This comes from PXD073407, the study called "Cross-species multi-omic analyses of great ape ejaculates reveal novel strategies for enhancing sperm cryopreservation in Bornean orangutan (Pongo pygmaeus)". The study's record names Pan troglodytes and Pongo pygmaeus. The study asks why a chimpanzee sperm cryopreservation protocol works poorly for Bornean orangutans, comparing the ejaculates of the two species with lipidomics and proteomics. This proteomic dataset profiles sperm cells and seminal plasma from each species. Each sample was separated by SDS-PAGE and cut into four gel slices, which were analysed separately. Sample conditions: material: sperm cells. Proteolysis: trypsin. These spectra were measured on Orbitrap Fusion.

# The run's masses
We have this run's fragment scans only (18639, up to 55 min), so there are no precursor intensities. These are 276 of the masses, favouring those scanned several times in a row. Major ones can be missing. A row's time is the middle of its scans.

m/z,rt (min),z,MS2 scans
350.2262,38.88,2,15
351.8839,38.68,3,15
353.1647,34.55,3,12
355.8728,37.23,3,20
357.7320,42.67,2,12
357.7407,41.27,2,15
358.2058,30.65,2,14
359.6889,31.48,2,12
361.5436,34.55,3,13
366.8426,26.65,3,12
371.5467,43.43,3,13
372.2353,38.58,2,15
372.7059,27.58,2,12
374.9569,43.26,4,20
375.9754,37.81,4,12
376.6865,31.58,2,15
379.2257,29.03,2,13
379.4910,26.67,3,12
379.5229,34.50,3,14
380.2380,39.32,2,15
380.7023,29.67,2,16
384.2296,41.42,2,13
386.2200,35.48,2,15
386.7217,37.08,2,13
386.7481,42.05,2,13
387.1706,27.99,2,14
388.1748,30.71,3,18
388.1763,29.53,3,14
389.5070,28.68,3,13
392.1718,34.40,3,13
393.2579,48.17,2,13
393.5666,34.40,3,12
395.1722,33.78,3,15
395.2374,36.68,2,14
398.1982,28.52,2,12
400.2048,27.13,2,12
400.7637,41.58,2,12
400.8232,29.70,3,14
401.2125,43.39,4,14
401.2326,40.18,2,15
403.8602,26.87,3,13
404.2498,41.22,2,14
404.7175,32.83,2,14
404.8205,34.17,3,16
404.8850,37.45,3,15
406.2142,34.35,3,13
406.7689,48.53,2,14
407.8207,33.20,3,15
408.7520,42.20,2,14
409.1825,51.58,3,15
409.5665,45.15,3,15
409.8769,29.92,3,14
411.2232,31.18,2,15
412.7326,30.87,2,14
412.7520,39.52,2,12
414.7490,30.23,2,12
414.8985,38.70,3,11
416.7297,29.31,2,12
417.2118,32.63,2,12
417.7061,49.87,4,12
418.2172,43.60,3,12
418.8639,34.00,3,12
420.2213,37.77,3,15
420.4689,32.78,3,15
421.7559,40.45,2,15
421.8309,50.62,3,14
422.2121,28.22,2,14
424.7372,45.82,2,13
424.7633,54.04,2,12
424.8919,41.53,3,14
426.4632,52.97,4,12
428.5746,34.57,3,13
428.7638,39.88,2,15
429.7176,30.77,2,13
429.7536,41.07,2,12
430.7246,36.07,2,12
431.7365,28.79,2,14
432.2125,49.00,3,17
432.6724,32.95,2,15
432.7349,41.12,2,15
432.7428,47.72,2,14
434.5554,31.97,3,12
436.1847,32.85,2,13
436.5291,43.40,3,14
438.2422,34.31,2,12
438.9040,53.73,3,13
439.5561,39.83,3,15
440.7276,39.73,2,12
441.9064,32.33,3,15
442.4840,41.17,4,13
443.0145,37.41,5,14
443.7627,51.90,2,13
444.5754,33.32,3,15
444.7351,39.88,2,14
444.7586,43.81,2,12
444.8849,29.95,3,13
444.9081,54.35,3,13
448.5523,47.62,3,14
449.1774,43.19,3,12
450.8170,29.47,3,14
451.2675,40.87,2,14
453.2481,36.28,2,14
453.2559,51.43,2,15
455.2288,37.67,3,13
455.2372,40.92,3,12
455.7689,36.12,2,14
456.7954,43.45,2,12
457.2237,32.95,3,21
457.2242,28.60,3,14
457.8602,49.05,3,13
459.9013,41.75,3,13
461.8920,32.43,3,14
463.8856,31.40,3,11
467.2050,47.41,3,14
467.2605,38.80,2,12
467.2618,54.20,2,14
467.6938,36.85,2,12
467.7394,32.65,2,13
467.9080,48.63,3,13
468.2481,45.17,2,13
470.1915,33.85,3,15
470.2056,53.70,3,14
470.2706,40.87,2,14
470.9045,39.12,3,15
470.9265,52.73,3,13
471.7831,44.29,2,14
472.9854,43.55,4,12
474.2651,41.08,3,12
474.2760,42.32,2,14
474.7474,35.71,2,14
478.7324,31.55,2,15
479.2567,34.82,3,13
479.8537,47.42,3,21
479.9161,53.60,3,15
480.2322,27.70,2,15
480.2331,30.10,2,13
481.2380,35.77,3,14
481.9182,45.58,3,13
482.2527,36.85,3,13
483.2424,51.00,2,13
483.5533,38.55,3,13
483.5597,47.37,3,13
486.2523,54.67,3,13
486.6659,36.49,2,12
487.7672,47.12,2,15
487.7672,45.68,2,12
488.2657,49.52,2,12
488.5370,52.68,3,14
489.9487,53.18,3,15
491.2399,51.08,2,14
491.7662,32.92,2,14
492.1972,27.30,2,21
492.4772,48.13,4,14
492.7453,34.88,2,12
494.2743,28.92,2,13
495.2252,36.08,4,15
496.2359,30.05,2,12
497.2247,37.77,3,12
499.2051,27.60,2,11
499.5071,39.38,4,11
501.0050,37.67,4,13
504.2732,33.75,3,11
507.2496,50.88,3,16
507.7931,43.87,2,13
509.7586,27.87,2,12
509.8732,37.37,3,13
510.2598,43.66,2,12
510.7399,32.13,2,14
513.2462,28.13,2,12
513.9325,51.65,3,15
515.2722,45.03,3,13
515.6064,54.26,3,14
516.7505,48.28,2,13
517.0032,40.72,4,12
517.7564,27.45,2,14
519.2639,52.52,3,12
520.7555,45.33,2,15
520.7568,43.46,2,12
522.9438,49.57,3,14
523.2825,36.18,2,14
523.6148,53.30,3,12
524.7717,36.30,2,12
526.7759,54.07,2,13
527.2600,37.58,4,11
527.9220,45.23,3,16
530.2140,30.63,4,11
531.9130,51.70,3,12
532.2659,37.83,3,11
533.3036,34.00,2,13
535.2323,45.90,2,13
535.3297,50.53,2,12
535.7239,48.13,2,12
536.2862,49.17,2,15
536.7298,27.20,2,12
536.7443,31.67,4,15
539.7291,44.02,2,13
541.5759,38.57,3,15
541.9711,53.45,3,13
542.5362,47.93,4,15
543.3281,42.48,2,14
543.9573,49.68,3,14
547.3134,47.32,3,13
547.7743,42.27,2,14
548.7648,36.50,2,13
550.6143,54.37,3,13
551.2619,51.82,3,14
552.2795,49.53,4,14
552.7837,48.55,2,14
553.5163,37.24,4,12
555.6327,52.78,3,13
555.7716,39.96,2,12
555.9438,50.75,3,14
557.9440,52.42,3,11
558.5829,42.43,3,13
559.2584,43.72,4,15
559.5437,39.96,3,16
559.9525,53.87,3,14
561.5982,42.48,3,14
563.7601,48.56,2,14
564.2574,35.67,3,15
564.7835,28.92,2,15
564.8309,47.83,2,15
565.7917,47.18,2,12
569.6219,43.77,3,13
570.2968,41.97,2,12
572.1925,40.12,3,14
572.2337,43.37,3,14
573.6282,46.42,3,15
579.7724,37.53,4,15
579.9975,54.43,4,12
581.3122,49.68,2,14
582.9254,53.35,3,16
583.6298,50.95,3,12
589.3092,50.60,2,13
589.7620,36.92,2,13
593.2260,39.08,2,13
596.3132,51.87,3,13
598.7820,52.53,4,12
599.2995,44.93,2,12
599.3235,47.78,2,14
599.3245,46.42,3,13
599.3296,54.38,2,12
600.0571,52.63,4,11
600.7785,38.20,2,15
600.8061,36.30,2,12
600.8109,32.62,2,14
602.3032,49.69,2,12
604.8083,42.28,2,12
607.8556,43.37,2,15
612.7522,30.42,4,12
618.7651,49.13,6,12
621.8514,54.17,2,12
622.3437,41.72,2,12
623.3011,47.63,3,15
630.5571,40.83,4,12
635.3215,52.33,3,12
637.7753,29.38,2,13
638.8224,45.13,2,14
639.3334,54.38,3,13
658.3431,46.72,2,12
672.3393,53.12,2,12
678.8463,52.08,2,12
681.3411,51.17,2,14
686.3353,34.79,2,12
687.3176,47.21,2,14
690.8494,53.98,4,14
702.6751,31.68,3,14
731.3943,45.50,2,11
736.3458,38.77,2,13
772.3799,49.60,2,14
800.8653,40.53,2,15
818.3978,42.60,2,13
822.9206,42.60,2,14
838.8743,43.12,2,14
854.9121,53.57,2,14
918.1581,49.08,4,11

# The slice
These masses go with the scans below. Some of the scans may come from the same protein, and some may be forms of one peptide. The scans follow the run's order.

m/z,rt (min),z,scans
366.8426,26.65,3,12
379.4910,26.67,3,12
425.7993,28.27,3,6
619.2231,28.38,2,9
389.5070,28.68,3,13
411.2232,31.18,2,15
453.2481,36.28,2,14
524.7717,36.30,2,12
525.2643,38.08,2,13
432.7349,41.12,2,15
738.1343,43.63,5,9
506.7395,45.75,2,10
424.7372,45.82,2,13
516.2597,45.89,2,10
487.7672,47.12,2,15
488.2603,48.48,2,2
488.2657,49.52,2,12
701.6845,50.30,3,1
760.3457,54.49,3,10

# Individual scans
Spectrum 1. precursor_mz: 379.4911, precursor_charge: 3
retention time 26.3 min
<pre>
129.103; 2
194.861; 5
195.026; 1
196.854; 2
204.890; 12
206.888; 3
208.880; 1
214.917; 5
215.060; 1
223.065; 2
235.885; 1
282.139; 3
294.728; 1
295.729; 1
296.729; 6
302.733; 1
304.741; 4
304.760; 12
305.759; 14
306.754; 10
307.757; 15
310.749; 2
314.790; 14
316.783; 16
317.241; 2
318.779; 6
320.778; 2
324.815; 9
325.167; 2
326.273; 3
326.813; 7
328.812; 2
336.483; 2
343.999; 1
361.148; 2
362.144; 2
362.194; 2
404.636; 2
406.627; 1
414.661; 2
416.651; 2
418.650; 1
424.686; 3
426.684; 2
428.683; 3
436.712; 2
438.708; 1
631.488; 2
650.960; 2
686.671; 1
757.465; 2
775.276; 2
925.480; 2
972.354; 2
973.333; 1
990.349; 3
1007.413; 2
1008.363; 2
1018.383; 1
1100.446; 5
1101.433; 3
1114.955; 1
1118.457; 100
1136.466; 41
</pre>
Peptide: no reliable match

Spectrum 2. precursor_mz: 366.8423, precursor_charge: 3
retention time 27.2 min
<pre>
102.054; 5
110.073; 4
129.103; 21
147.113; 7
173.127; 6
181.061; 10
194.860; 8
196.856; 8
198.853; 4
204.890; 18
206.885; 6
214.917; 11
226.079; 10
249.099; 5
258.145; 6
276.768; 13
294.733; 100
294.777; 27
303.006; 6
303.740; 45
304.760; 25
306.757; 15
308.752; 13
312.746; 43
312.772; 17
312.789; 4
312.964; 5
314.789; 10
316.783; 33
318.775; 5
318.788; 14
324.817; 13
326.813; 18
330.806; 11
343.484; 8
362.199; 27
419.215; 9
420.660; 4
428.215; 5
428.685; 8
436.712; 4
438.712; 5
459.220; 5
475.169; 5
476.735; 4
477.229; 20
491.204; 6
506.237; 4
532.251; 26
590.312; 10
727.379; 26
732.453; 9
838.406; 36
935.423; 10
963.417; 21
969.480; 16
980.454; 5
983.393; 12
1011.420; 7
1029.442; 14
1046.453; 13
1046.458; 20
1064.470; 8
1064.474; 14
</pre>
Peptide: ENQHLDSQK (0.99)
Protein: AKAP4 isoform 1 (CK820_G0047716, A0A2J8JH75)
Peak labels: y1 147.113, y3 362.199, y4 477.229, y5 590.312, y6 727.379, y7 2+ 428.215, y8 969.480, y1-H2O 129.103, y2-NH3 258.145, y4-H2O 459.220, y7-NH3 838.406, y7-H2O 2+ 419.215, y8-NH3 2+ 476.735, b2-H2O 226.079, b4-H2O 491.204, a1 102.054, imm(H) 110.073

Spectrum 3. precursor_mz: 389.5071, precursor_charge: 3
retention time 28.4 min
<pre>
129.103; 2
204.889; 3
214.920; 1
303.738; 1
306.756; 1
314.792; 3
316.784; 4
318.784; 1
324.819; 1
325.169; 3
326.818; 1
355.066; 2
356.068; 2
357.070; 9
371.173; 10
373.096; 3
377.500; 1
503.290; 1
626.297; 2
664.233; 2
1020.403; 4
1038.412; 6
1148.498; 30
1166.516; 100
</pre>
Peptide: ERQPDEAVGK with a calcium ion in place of two protons (+37.947 Da) (unlocalised) (0.25)
Protein: AKAP4 isoform 1 (CK820_G0047716, A0A2J8JH75), if the peptide is right
Peak labels: y5 503.290, b5 664.233, b9 1020.403, y1-H2O 129.103, precursor 1166.516

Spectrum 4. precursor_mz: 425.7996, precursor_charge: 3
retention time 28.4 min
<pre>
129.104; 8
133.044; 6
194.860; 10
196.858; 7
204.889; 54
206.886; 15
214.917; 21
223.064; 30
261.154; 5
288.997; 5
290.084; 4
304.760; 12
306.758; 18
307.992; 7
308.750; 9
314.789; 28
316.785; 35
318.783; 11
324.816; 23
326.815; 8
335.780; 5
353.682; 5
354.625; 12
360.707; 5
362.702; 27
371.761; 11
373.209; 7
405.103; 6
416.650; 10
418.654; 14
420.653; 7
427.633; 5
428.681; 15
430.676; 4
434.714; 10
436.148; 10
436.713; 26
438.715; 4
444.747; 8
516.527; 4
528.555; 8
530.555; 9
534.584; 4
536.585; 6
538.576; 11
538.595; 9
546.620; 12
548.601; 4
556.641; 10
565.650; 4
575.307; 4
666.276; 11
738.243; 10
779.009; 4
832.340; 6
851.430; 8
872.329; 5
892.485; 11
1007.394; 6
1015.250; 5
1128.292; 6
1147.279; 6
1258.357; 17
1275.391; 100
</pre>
Peptide: not identified

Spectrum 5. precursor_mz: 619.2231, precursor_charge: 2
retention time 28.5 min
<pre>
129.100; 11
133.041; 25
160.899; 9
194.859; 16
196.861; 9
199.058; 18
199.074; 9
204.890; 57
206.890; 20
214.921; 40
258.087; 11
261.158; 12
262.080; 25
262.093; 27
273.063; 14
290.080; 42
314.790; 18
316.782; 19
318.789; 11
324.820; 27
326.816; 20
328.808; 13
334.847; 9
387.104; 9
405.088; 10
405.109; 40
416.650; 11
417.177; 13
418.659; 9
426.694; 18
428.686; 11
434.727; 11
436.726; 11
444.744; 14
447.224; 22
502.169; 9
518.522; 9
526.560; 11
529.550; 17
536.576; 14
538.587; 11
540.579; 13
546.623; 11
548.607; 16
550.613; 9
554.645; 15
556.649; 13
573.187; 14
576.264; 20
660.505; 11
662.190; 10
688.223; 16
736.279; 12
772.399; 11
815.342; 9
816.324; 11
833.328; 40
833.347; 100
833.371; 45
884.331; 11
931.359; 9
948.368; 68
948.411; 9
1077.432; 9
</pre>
Peptide: C[Carbamidomethyl]EDPC[Carbamidomethyl]EGENK (0.99)
Protein: AKAP4 isoform 1 (CK820_G0047716, A0A2J8JH75)
Peak labels: y2 261.158, y4 447.224, y5 576.264, y6 736.279, y7 833.347, y7 2+ 417.177, y8 948.368, y9 1077.432, b2 290.080, b3 405.109, b4 502.169, b5 662.190, y7-H2O 815.342, y7-NH3 816.324, y8-NH3 931.359, b3-H2O 387.104, a1 133.041, a2 262.080

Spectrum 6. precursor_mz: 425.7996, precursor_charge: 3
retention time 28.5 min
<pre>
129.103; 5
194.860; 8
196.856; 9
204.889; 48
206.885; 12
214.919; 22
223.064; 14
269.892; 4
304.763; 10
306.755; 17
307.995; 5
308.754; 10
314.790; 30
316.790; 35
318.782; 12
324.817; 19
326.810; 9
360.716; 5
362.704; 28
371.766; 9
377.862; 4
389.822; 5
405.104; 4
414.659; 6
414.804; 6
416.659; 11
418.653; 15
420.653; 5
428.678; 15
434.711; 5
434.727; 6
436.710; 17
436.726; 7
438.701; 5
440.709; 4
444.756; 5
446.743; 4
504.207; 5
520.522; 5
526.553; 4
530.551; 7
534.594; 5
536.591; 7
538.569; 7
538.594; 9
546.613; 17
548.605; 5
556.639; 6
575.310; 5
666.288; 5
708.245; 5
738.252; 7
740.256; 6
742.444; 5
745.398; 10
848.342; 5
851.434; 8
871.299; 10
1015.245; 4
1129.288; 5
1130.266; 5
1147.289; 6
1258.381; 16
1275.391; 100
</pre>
Peptide: no reliable match

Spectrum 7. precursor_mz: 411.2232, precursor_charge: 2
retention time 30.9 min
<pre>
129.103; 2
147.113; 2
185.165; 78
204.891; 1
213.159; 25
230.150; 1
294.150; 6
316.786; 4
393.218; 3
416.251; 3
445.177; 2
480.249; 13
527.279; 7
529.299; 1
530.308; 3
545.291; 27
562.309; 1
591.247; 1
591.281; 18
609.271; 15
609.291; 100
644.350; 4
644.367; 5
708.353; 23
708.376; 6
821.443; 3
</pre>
Peptide: LVESVM[Oxidation]K (0.99)
Protein: AKAP4 isoform 1 (CK820_G0047716, A0A2J8JH75)
Peak labels: y1 147.113, y2 294.150, y3 393.218, y4 480.249, y5 609.291, y6 708.353, b2 213.159, y1-H2O 129.103, y2-CH4SO 230.150, y4-CH4SO 416.251, y5-CH4SO 545.291, y5-H2O 591.281, a2 185.165, precursor 821.443

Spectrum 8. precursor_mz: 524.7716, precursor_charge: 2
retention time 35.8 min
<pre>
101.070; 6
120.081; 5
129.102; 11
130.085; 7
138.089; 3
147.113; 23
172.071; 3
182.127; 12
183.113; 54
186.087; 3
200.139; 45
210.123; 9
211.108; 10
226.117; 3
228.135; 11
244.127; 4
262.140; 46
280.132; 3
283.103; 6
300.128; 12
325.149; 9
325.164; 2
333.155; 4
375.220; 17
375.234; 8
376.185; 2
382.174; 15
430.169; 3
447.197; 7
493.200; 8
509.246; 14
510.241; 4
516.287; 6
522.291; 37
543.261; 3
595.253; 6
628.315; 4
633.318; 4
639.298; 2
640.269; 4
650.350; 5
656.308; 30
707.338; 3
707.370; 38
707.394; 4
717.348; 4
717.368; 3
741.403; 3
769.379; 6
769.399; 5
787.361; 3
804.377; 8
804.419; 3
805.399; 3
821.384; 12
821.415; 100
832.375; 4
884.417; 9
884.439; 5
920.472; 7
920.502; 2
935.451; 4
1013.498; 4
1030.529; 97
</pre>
Peptide: QVNGQFIDK (0.99)
Protein: AKAP4 isoform 1 (CK820_G0047716, A0A2J8JH75)
Peak labels: y1 147.113, y2 262.140, y3 375.220, y4 522.291, y5 650.350, y6 707.370, y7 821.415, y8 920.472, b2 228.135, y1-H2O 129.102, y1-NH3 130.085, y2-H2O 244.127, y5-NH3 633.318, y7-NH3 804.377, b2-H2O 210.123, b2-NH3 211.108, b3-NH3 325.149, b4-NH3 382.174, b5-H2O 509.246, b6-H2O 656.308, b7-H2O 769.399, b8-H2O 884.417, a1 101.070, a2 200.139, NG internal 172.071, GQ internal 186.087, NGQ internal 300.128, GQF internal 333.155, FID internal 376.185, NGQF internal 447.197, imm(F) 120.081

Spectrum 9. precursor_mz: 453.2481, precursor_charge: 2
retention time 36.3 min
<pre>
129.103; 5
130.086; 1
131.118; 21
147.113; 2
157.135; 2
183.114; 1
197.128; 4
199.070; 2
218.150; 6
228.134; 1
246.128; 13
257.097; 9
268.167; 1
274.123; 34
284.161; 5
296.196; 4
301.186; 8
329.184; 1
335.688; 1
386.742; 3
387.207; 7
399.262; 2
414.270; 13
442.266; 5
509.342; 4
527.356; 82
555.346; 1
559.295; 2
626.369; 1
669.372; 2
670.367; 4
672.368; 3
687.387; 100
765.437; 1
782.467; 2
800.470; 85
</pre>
Peptide: no reliable match

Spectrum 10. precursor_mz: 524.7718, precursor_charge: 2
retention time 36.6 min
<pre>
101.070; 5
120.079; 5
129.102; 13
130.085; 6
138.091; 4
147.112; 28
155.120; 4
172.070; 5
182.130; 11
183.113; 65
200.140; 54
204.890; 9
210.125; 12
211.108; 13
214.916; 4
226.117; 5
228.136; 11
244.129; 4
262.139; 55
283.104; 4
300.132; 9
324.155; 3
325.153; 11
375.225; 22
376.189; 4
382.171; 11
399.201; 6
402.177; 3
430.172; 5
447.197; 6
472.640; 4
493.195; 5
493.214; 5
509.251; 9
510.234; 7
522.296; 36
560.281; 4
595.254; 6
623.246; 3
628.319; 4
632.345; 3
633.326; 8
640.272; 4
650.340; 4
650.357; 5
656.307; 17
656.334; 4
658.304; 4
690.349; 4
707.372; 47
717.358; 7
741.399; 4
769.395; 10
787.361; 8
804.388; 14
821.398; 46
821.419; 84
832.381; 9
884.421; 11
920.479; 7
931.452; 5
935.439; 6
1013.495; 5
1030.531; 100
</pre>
Same precursor as scan 8. The peaks in common include that scan's y1, y2, y3, y4, y5, y6, y7 and y8.
Peptide: QVNGQFIDK (0.99)
Protein: AKAP4 isoform 1 (CK820_G0047716, A0A2J8JH75)
Peak labels: y1 147.112, y2 262.139, y3 375.225, y4 522.296, y5 650.357, y6 707.372, y7 821.419, y8 920.479, b2 228.136, b4 399.201, y1-H2O 129.102, y1-NH3 130.085, y2-H2O 244.129, y5-H2O 632.345, y5-NH3 633.326, y6-NH3 690.349, y7-NH3 804.388, b2-H2O 210.125, b2-NH3 211.108, b3-NH3 325.153, b4-NH3 382.171, b5-H2O 509.251, b5-NH3 510.234, b6-H2O 656.307, b7-H2O 769.395, b8-H2O 884.421, a1 101.070, a2 200.140, NGQ internal 300.132, FID internal 376.189, imm(F) 120.079

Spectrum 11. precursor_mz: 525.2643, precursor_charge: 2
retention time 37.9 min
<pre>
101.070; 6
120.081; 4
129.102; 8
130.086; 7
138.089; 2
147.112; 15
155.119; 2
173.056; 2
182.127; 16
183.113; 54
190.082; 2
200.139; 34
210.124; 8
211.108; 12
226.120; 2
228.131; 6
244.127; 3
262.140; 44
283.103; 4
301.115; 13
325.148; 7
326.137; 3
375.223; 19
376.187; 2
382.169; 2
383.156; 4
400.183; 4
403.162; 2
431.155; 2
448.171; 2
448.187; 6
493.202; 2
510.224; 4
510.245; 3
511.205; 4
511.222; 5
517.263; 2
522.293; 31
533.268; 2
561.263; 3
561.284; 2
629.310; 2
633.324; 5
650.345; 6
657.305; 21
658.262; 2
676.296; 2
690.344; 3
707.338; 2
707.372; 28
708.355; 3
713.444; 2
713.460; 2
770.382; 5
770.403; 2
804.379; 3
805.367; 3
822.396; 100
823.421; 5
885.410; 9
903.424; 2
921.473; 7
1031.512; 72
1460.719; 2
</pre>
Compared with scan 10, the neutral mass is about 0.99 Da heavier. Recurring here: that scan's b2, y1, y2, y3, y4, y5 and y6. Moved by the same mass: scan 10's b4 to 400.183, y7 to 822.396, y8 to 921.473.
Peptide: QVN[Deamidated]GQFIDK (0.99)
Protein: AKAP4 isoform 1 (CK820_G0047716, A0A2J8JH75)
Peak labels: y1 147.112, y2 262.140, y3 375.223, y4 522.293, y5 650.345, y6 707.372, y7 822.396, y8 921.473, b2 228.131, b4 400.183, b8 903.424, y1-H2O 129.102, y1-NH3 130.086, y2-H2O 244.127, y5-NH3 633.324, y6-NH3 690.344, y7-H2O 804.379, y7-NH3 805.367, b2-H2O 210.124, b2-NH3 211.108, b3-H2O 325.148, b3-NH3 326.137, b4-H2O 382.169, b4-NH3 383.156, b5-H2O 510.224, b5-NH3 511.222, b6-H2O 657.305, b7-H2O 770.382, b8-H2O 885.410, a1 101.070, a2 200.139, N[Deamidated]G internal 173.056, N[Deamidated]GQ internal 301.115, FID internal 376.187, imm(F) 120.081

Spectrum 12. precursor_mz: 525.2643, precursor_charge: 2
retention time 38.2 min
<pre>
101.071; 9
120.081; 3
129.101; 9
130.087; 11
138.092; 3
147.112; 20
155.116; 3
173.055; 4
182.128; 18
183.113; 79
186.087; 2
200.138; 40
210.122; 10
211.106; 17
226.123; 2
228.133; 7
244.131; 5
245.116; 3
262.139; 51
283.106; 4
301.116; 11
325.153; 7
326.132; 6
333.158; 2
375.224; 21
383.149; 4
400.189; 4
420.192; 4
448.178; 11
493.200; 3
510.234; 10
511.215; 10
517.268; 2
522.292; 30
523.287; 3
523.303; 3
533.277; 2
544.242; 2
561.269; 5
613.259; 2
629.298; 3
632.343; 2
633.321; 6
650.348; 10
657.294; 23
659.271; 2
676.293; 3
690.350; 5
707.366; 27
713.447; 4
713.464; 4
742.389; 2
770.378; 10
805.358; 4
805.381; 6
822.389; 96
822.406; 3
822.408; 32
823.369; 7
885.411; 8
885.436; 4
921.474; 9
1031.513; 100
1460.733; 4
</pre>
Same precursor as scan 11 and at about the same time. Shared peaks include scan 11's y1, y2, y3, y4, y5, y6, y7 and y8.
Peptide: QVN[Deamidated]GQFIDK (0.99)
Protein: AKAP4 isoform 1 (CK820_G0047716, A0A2J8JH75)
Peak labels: y1 147.112, y2 262.139, y3 375.224, y4 522.292, y5 650.348, y6 707.366, y7 822.406, y8 921.474, b2 228.133, b4 400.189, y1-H2O 129.101, y1-NH3 130.087, y2-H2O 244.131, y2-NH3 245.116, y5-H2O 632.343, y5-NH3 633.321, y6-NH3 690.350, y7-NH3 805.381, b2-H2O 210.122, b2-NH3 211.106, b3-H2O 325.153, b3-NH3 326.132, b4-NH3 383.149, b5-H2O 510.234, b5-NH3 511.215, b6-H2O 657.294, b7-H2O 770.378, b8-H2O 885.411, a1 101.071, a2 200.138, N[Deamidated]G internal 173.055, GQ internal 186.087, N[Deamidated]GQ internal 301.116, N[Deamidated]GQF internal 448.178, imm(F) 120.081

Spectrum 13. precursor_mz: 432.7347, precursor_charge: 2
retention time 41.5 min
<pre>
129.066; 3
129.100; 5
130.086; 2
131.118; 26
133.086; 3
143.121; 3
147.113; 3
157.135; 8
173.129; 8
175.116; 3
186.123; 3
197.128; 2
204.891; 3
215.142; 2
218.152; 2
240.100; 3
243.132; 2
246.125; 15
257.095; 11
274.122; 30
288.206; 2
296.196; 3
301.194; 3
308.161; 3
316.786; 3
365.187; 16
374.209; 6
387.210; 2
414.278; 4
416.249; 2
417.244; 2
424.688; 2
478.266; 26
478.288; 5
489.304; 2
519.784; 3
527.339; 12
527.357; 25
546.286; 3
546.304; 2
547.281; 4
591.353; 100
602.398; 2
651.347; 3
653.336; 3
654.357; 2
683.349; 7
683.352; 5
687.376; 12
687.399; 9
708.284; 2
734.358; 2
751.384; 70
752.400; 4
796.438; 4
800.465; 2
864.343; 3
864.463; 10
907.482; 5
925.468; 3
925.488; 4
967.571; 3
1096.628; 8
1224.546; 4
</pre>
Peptide: LC[Carbamidomethyl]LIM[Oxidation]AK (0.99)
Protein: AKAP4 isoform 1 (CK820_G0047716, A0A2J8JH75)
Peak labels: y1 147.113, y2 218.152, y3 365.187, y4 478.266, y5 591.353, y6 751.384, b2 274.122, b3 387.210, y1-NH3 130.086, y5-CH4SO 527.357, y6-NH3 734.358, a2 246.125, LIM[Oxidation] internal 374.209

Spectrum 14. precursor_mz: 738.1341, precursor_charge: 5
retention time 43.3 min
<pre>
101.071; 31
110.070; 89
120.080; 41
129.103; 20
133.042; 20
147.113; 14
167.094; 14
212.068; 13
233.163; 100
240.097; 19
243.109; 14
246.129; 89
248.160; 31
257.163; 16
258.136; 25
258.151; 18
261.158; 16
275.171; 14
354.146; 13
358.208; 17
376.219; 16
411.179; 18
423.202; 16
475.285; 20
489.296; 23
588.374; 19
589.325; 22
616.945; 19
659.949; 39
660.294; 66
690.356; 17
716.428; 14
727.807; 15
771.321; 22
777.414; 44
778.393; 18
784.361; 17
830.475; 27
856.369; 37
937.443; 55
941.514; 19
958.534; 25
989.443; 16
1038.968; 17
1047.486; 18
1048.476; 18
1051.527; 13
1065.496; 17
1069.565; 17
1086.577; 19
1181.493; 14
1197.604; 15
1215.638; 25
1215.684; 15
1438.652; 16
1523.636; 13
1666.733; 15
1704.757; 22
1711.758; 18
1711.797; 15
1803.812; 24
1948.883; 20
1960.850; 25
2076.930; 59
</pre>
Peptide: C[Carbamidomethyl]IHSGAM[Carbamidomethyl]PQNYQDSLGHEVIVNNQC[Carbamidomethyl]STNSLQK (0.30) or C[Carbamidomethyl]IHSGAMPQNYQDSLGH[Carbamidomethyl]EVIVNNQC[Carbamidomethyl]STNSLQK (0.05)
Localization is not certain.
Protein: AKAP4 isoform 1 (CK820_G0047716, A0A2J8JH75), if the peptide is right
Peak labels (best match): y1 147.113, y2 275.171, y4 475.285, y5 589.325, y7 777.414, y8 937.443, y9 1065.496, b3 411.179, y1-H2O 129.103, y9-H2O 1047.486, y9-NH3 1048.476, b13-H2O 2+ 771.321, a1 133.042, a2 246.129, imm(Q) 101.071, imm(H) 110.070

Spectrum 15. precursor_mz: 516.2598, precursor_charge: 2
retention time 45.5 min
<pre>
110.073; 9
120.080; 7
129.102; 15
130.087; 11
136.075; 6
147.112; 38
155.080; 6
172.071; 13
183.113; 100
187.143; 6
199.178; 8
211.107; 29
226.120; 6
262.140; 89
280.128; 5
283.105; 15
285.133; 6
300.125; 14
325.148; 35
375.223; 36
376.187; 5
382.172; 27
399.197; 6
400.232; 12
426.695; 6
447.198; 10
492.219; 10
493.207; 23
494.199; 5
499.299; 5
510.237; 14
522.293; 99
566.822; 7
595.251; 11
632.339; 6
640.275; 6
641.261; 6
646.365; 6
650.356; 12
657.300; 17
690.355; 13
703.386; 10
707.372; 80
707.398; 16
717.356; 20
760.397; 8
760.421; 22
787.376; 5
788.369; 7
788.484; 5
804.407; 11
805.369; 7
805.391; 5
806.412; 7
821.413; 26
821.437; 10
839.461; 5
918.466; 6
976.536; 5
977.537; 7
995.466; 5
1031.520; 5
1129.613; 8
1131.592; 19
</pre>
Compared with scan 8, this peptide measures about 17.02 Da lighter. Shared peaks include that scan's y1, y2, y3, y4, y5, y6 and y7. Shifted by that mass: that scan's b2 to 211.107.
Peptide: [Gln->pyro-Glu]-QVNGQFIDK (0.99)
Protein: AKAP4 isoform 1 (CK820_G0047716, A0A2J8JH75)
Peak labels: y1 147.112, y2 262.140, y3 375.223, y4 522.293, y5 650.356, y6 707.372, y7 821.413, b2 211.107, b3 325.148, b4 382.172, b5 510.237, b6 657.300, y1-H2O 129.102, y1-NH3 130.087, y5-H2O 632.339, y6-NH3 690.355, b5-H2O 492.219, b5-NH3 493.207, b6-NH3 640.275, a2 183.113, precursor 1031.520, NG internal 172.071, FID internal 376.187, VNGQ internal 399.197, NGQF internal 447.198, imm(F) 120.080

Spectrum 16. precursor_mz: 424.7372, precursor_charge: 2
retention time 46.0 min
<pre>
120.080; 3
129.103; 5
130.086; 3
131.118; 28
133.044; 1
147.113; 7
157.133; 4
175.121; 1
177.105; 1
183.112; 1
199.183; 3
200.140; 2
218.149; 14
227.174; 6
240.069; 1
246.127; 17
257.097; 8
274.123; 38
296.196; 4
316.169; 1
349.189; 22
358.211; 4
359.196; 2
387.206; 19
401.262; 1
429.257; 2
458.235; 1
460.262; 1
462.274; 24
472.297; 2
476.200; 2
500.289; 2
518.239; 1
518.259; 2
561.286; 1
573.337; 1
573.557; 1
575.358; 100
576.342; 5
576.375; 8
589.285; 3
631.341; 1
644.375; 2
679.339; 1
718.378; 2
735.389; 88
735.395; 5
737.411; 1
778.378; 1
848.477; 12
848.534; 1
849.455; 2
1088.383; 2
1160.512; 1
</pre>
Compared with scan 13, this peptide measures about 16.00 Da lighter. Shared peaks include that scan's b2, b3, y1 and y2. Shifted by that mass: that scan's y3 to 349.189, y4 to 462.274, y5 to 575.358, y6 to 735.389.
Peptide: LC[Carbamidomethyl]LIMAK (0.99)
Protein: AKAP4 isoform 1 (CK820_G0047716, A0A2J8JH75)
Peak labels: y1 147.113, y2 218.149, y3 349.189, y4 462.274, y5 575.358, y6 735.389, b2 274.123, b3 387.206, b4 500.289, y1-H2O 129.103, y1-NH3 130.086, y2-H2O 200.140, a2 246.127, a4 472.297, precursor 848.477, LI internal 227.174, IMA internal 316.169, imm(C(cam)) 133.044

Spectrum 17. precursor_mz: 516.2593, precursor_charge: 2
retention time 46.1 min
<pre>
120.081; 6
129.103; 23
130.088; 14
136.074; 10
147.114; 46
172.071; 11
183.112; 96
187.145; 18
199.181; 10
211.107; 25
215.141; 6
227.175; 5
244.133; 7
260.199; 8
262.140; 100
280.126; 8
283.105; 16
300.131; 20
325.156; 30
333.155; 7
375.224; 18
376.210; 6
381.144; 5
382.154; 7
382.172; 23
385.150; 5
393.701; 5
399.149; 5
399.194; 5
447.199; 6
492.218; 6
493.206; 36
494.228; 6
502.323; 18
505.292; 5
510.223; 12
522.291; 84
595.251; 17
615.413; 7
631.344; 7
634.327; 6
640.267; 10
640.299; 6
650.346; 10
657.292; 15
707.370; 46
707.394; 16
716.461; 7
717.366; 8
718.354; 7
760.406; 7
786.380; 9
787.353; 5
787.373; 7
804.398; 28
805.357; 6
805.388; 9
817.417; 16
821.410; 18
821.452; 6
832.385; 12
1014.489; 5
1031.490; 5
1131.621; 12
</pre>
Same precursor as scan 15. Shared peaks include scan 15's b6, y1, y2, y3, y4, y5, y6 and y7.
Peptide: [Gln->pyro-Glu]-QVNGQFIDK (0.99)
Protein: AKAP4 isoform 1 (CK820_G0047716, A0A2J8JH75)
Peak labels: y1 147.114, y2 262.140, y3 375.224, y4 522.291, y5 650.346, y6 707.370, y7 821.410, b2 211.107, b3 325.156, b4 382.172, b5 510.223, b6 657.292, y1-H2O 129.103, y1-NH3 130.088, y2-H2O 244.133, y7-NH3 804.398, b5-H2O 492.218, b5-NH3 493.206, b6-NH3 640.267, a2 183.112, NG internal 172.071, NGQ internal 300.131, GQF internal 333.155, VNGQ internal 399.194, NGQF internal 447.199, imm(F) 120.081

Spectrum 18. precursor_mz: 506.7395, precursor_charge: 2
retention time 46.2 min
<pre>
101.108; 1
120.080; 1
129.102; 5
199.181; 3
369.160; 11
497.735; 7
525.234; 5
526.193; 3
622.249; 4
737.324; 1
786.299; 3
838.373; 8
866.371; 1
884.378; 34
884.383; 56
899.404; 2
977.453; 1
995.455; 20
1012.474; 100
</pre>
Peptide: LLNENPFK with a calcium ion in place of two protons (+37.947 Da); the site is not settled (0.40)
Protein: AKAP4 isoform 1 (CK820_G0047716, A0A2J8JH75), if the peptide is right
Peak labels: y6 786.299, y7 899.404, b5 622.249, b7 866.371, y1-H2O 129.102, a2 199.181, a7 838.373, precursor-H2O 2+ 497.735, precursor 1012.474, imm(K) 101.108, imm(F) 120.080

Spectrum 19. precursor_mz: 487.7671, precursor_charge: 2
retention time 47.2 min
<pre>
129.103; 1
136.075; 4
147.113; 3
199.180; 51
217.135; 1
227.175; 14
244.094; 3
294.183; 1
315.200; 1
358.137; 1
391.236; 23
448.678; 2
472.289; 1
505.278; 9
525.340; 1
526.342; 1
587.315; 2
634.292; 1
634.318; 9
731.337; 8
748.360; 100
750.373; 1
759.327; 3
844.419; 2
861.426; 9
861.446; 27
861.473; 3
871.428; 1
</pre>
Peptide: LLNENPFK (0.99)
Protein: AKAP4 isoform 1 (CK820_G0047716, A0A2J8JH75)
Peak labels: y1 147.113, y2 294.183, y3 391.236, y4 505.278, y5 634.318, y6 748.360, y7 861.446, b2 227.175, y1-H2O 129.103, y6-NH3 731.337, y7-NH3 844.419, a2 199.180, NE internal 244.094, NEN internal 358.137

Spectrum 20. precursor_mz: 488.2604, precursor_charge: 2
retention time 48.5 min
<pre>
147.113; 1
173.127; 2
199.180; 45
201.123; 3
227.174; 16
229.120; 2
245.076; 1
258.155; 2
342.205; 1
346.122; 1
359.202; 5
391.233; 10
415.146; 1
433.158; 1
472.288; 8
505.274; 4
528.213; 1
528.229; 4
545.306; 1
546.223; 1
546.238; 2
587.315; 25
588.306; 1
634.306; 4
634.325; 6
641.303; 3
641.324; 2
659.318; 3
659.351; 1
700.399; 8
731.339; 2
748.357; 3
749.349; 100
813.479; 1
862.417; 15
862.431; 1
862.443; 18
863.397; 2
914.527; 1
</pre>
Relative to scan 19, the neutral mass is about 0.99 Da heavier. Shared peaks include that scan's b2, y1, y3, y4 and y5. Moved by the same mass: scan 19's y6 to 749.349, y7 to 862.431.
Peptide: LLN[Deamidated]ENPFK (0.99)
Protein: AKAP4 isoform 1 (CK820_G0047716, A0A2J8JH75)
Peak labels: y1 147.113, y3 391.233, y4 505.274, y5 634.325, y6 749.349, y7 862.431, b2 227.174, b3 342.205, y6-H2O 731.339, a2 199.180, LN[Deamidated]-CO internal 201.123, LN[Deamidated] internal 229.120, N[Deamidated]E internal 245.076

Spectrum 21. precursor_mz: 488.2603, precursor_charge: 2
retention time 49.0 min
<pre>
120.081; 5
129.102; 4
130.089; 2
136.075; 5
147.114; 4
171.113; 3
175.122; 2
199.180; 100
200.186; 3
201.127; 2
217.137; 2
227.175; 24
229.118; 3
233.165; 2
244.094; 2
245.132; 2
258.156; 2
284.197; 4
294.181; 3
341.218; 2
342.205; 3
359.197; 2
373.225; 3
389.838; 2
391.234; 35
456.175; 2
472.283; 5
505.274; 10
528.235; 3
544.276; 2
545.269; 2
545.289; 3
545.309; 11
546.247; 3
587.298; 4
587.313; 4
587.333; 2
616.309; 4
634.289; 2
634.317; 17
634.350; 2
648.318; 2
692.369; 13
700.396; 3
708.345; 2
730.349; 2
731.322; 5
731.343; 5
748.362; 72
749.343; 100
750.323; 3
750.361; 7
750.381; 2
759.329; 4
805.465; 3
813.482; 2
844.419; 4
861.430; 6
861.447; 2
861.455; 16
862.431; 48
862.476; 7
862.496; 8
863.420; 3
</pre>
Same precursor as scan 20 and at about the same time. The peaks in common include scan 20's b2, b3, y1, y3, y4, y5, y6 and y7.
Peptide: LLN[Deamidated]ENPFK (0.65) or LLNENPFK isolated at M+1 (0.30)
Deamidation and a 13C precursor both add about 1 Da.
Protein: AKAP4 isoform 1 (CK820_G0047716, A0A2J8JH75)
Peak labels (best match): y1 147.114, y2 294.181, y3 391.234, y4 505.274, y5 634.317, y6 749.343, y7 862.431, b2 227.175, b3 342.205, y1-H2O 129.102, y1-NH3 130.089, y3-H2O 373.225, y5-H2O 616.309, y6-H2O 731.343, y7-H2O 844.419, a2 199.180, LN[Deamidated] internal 229.118, EN internal 244.094, N[Deamidated]ENP internal 456.175, imm(F) 120.081

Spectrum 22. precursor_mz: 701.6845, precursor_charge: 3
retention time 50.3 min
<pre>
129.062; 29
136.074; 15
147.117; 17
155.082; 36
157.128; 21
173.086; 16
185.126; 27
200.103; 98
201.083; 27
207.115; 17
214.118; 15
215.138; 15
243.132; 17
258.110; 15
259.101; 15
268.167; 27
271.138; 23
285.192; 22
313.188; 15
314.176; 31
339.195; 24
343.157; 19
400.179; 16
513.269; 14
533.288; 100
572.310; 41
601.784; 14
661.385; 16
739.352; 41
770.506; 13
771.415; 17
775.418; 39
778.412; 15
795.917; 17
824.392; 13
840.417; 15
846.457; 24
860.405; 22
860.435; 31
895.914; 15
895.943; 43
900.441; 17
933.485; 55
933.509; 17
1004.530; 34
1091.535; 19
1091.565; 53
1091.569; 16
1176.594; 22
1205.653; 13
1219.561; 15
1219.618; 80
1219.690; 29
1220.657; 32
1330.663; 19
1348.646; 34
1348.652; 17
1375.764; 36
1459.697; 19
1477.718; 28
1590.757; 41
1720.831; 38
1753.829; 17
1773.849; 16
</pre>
Peptide: GAALAELEEQSASANKPNFR (0.99)
Protein: AKAP4 isoform 1 (CK820_G0047716, A0A2J8JH75)
Peak labels: y4 533.288, y5 661.385, y6 775.418, y7 846.457, y8 933.485, y9 1004.530, y10 1091.565, y11 1219.618, y12 1348.652, y13 1477.718, y13 2+ 739.352, y14 1590.757, y15 2+ 860.405, y16 2+ 895.943, b3 200.103, b4 313.188, b6 513.269, y12-H2O 1330.663, y13-H2O 1459.697, y16-NH3 1773.849, a4 285.192, EQ internal 258.110

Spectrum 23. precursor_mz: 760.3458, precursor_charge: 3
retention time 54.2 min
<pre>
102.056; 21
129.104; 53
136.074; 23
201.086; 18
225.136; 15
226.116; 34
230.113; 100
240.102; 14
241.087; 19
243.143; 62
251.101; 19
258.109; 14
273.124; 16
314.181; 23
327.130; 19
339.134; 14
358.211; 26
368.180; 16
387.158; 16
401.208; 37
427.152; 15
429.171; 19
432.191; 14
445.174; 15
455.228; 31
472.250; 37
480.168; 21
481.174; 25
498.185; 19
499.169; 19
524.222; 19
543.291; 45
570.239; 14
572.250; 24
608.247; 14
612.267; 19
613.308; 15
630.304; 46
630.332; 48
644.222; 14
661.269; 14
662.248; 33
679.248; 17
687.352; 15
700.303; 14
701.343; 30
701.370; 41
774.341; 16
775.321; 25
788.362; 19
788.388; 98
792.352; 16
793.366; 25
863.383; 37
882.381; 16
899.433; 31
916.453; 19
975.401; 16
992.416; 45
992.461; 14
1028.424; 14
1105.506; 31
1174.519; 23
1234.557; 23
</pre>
Peptide: YSNDGAALAELEEQSASANKPN (0.99)
Protein: AKAP4 isoform 1 (CK820_G0047716, A0A2J8JH75)
Peak labels: y2 230.113, y3 358.211, y4 472.250, y5 543.291, y6 630.332, y7 701.370, y8 788.388, y9 916.453, y11 1174.519, b2 251.101, b4 480.168, b8 792.352, b9 863.383, b10 992.416, b11 1105.506, b12 1234.557, y4-NH3 455.228, y9-NH3 899.433, b7-H2O 661.269, b7-NH3 662.248, b8-H2O 774.341, b8-NH3 775.321, b10-NH3 975.401, AE internal 201.086, NK internal 243.143, EQ internal 258.109, ANK internal 314.181, imm(E) 102.056, imm(Y) 136.074

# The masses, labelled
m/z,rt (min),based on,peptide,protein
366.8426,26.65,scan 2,ENQHLDSQK,AKAP4 isoform 1 (A0A2J8JH75)
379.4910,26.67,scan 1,no label,-
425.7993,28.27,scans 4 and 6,no label,-
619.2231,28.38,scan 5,C[Carbamidomethyl]EDPC[Carbamidomethyl]EGENK,AKAP4 isoform 1 (A0A2J8JH75)
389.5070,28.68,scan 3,ERQPDEAVGK with a calcium ion in place of two protons (+37.947 Da); the site is not settled (only a guess),"AKAP4 isoform 1 (A0A2J8JH75), if the peptide is right"
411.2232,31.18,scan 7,LVESVM[Oxidation]K,AKAP4 isoform 1 (A0A2J8JH75)
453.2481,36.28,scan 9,no label,-
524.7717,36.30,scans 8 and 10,QVNGQFIDK,AKAP4 isoform 1 (A0A2J8JH75)
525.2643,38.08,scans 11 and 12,QVN[Deamidated]GQFIDK,AKAP4 isoform 1 (A0A2J8JH75)
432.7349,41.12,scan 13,LC[Carbamidomethyl]LIM[Oxidation]AK,AKAP4 isoform 1 (A0A2J8JH75)
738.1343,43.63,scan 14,C[Carbamidomethyl]IHSGAM[Carbamidomethyl]PQNYQDSLGHEVIVNNQC[Carbamidomethyl]STNSLQK (only a guess),"AKAP4 isoform 1 (A0A2J8JH75), if the peptide is right"
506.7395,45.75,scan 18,LLNENPFK + a calcium ion in place of two protons (+37.947 Da) (site open) (only a guess),"AKAP4 isoform 1 (A0A2J8JH75), if the peptide is right"
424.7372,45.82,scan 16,LC[Carbamidomethyl]LIMAK,AKAP4 isoform 1 (A0A2J8JH75)
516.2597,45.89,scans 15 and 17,[Gln->pyro-Glu]-QVNGQFIDK,AKAP4 isoform 1 (A0A2J8JH75)
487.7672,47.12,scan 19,LLNENPFK,AKAP4 isoform 1 (A0A2J8JH75)
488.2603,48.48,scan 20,LLN[Deamidated]ENPFK,AKAP4 isoform 1 (A0A2J8JH75)
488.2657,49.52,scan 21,LLN[Deamidated]ENPFK (uncertain),AKAP4 isoform 1 (A0A2J8JH75)
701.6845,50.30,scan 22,GAALAELEEQSASANKPNFR,AKAP4 isoform 1 (A0A2J8JH75)
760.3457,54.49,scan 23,YSNDGAALAELEEQSASANKPN,AKAP4 isoform 1 (A0A2J8JH75)

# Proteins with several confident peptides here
- Scans 2, 5, 7, 8, 10, 11, 12, 13, 15, 16, 17, 19, 20, 21, 22 and 23: 8 peptides of AKAP4 isoform 1 (CK820_G0047716, A0A2J8JH75). These scans cover residues 615-623, 637-654 and 691-737 of its 854 residues. Scans 3, 14 and 18 may belong here too.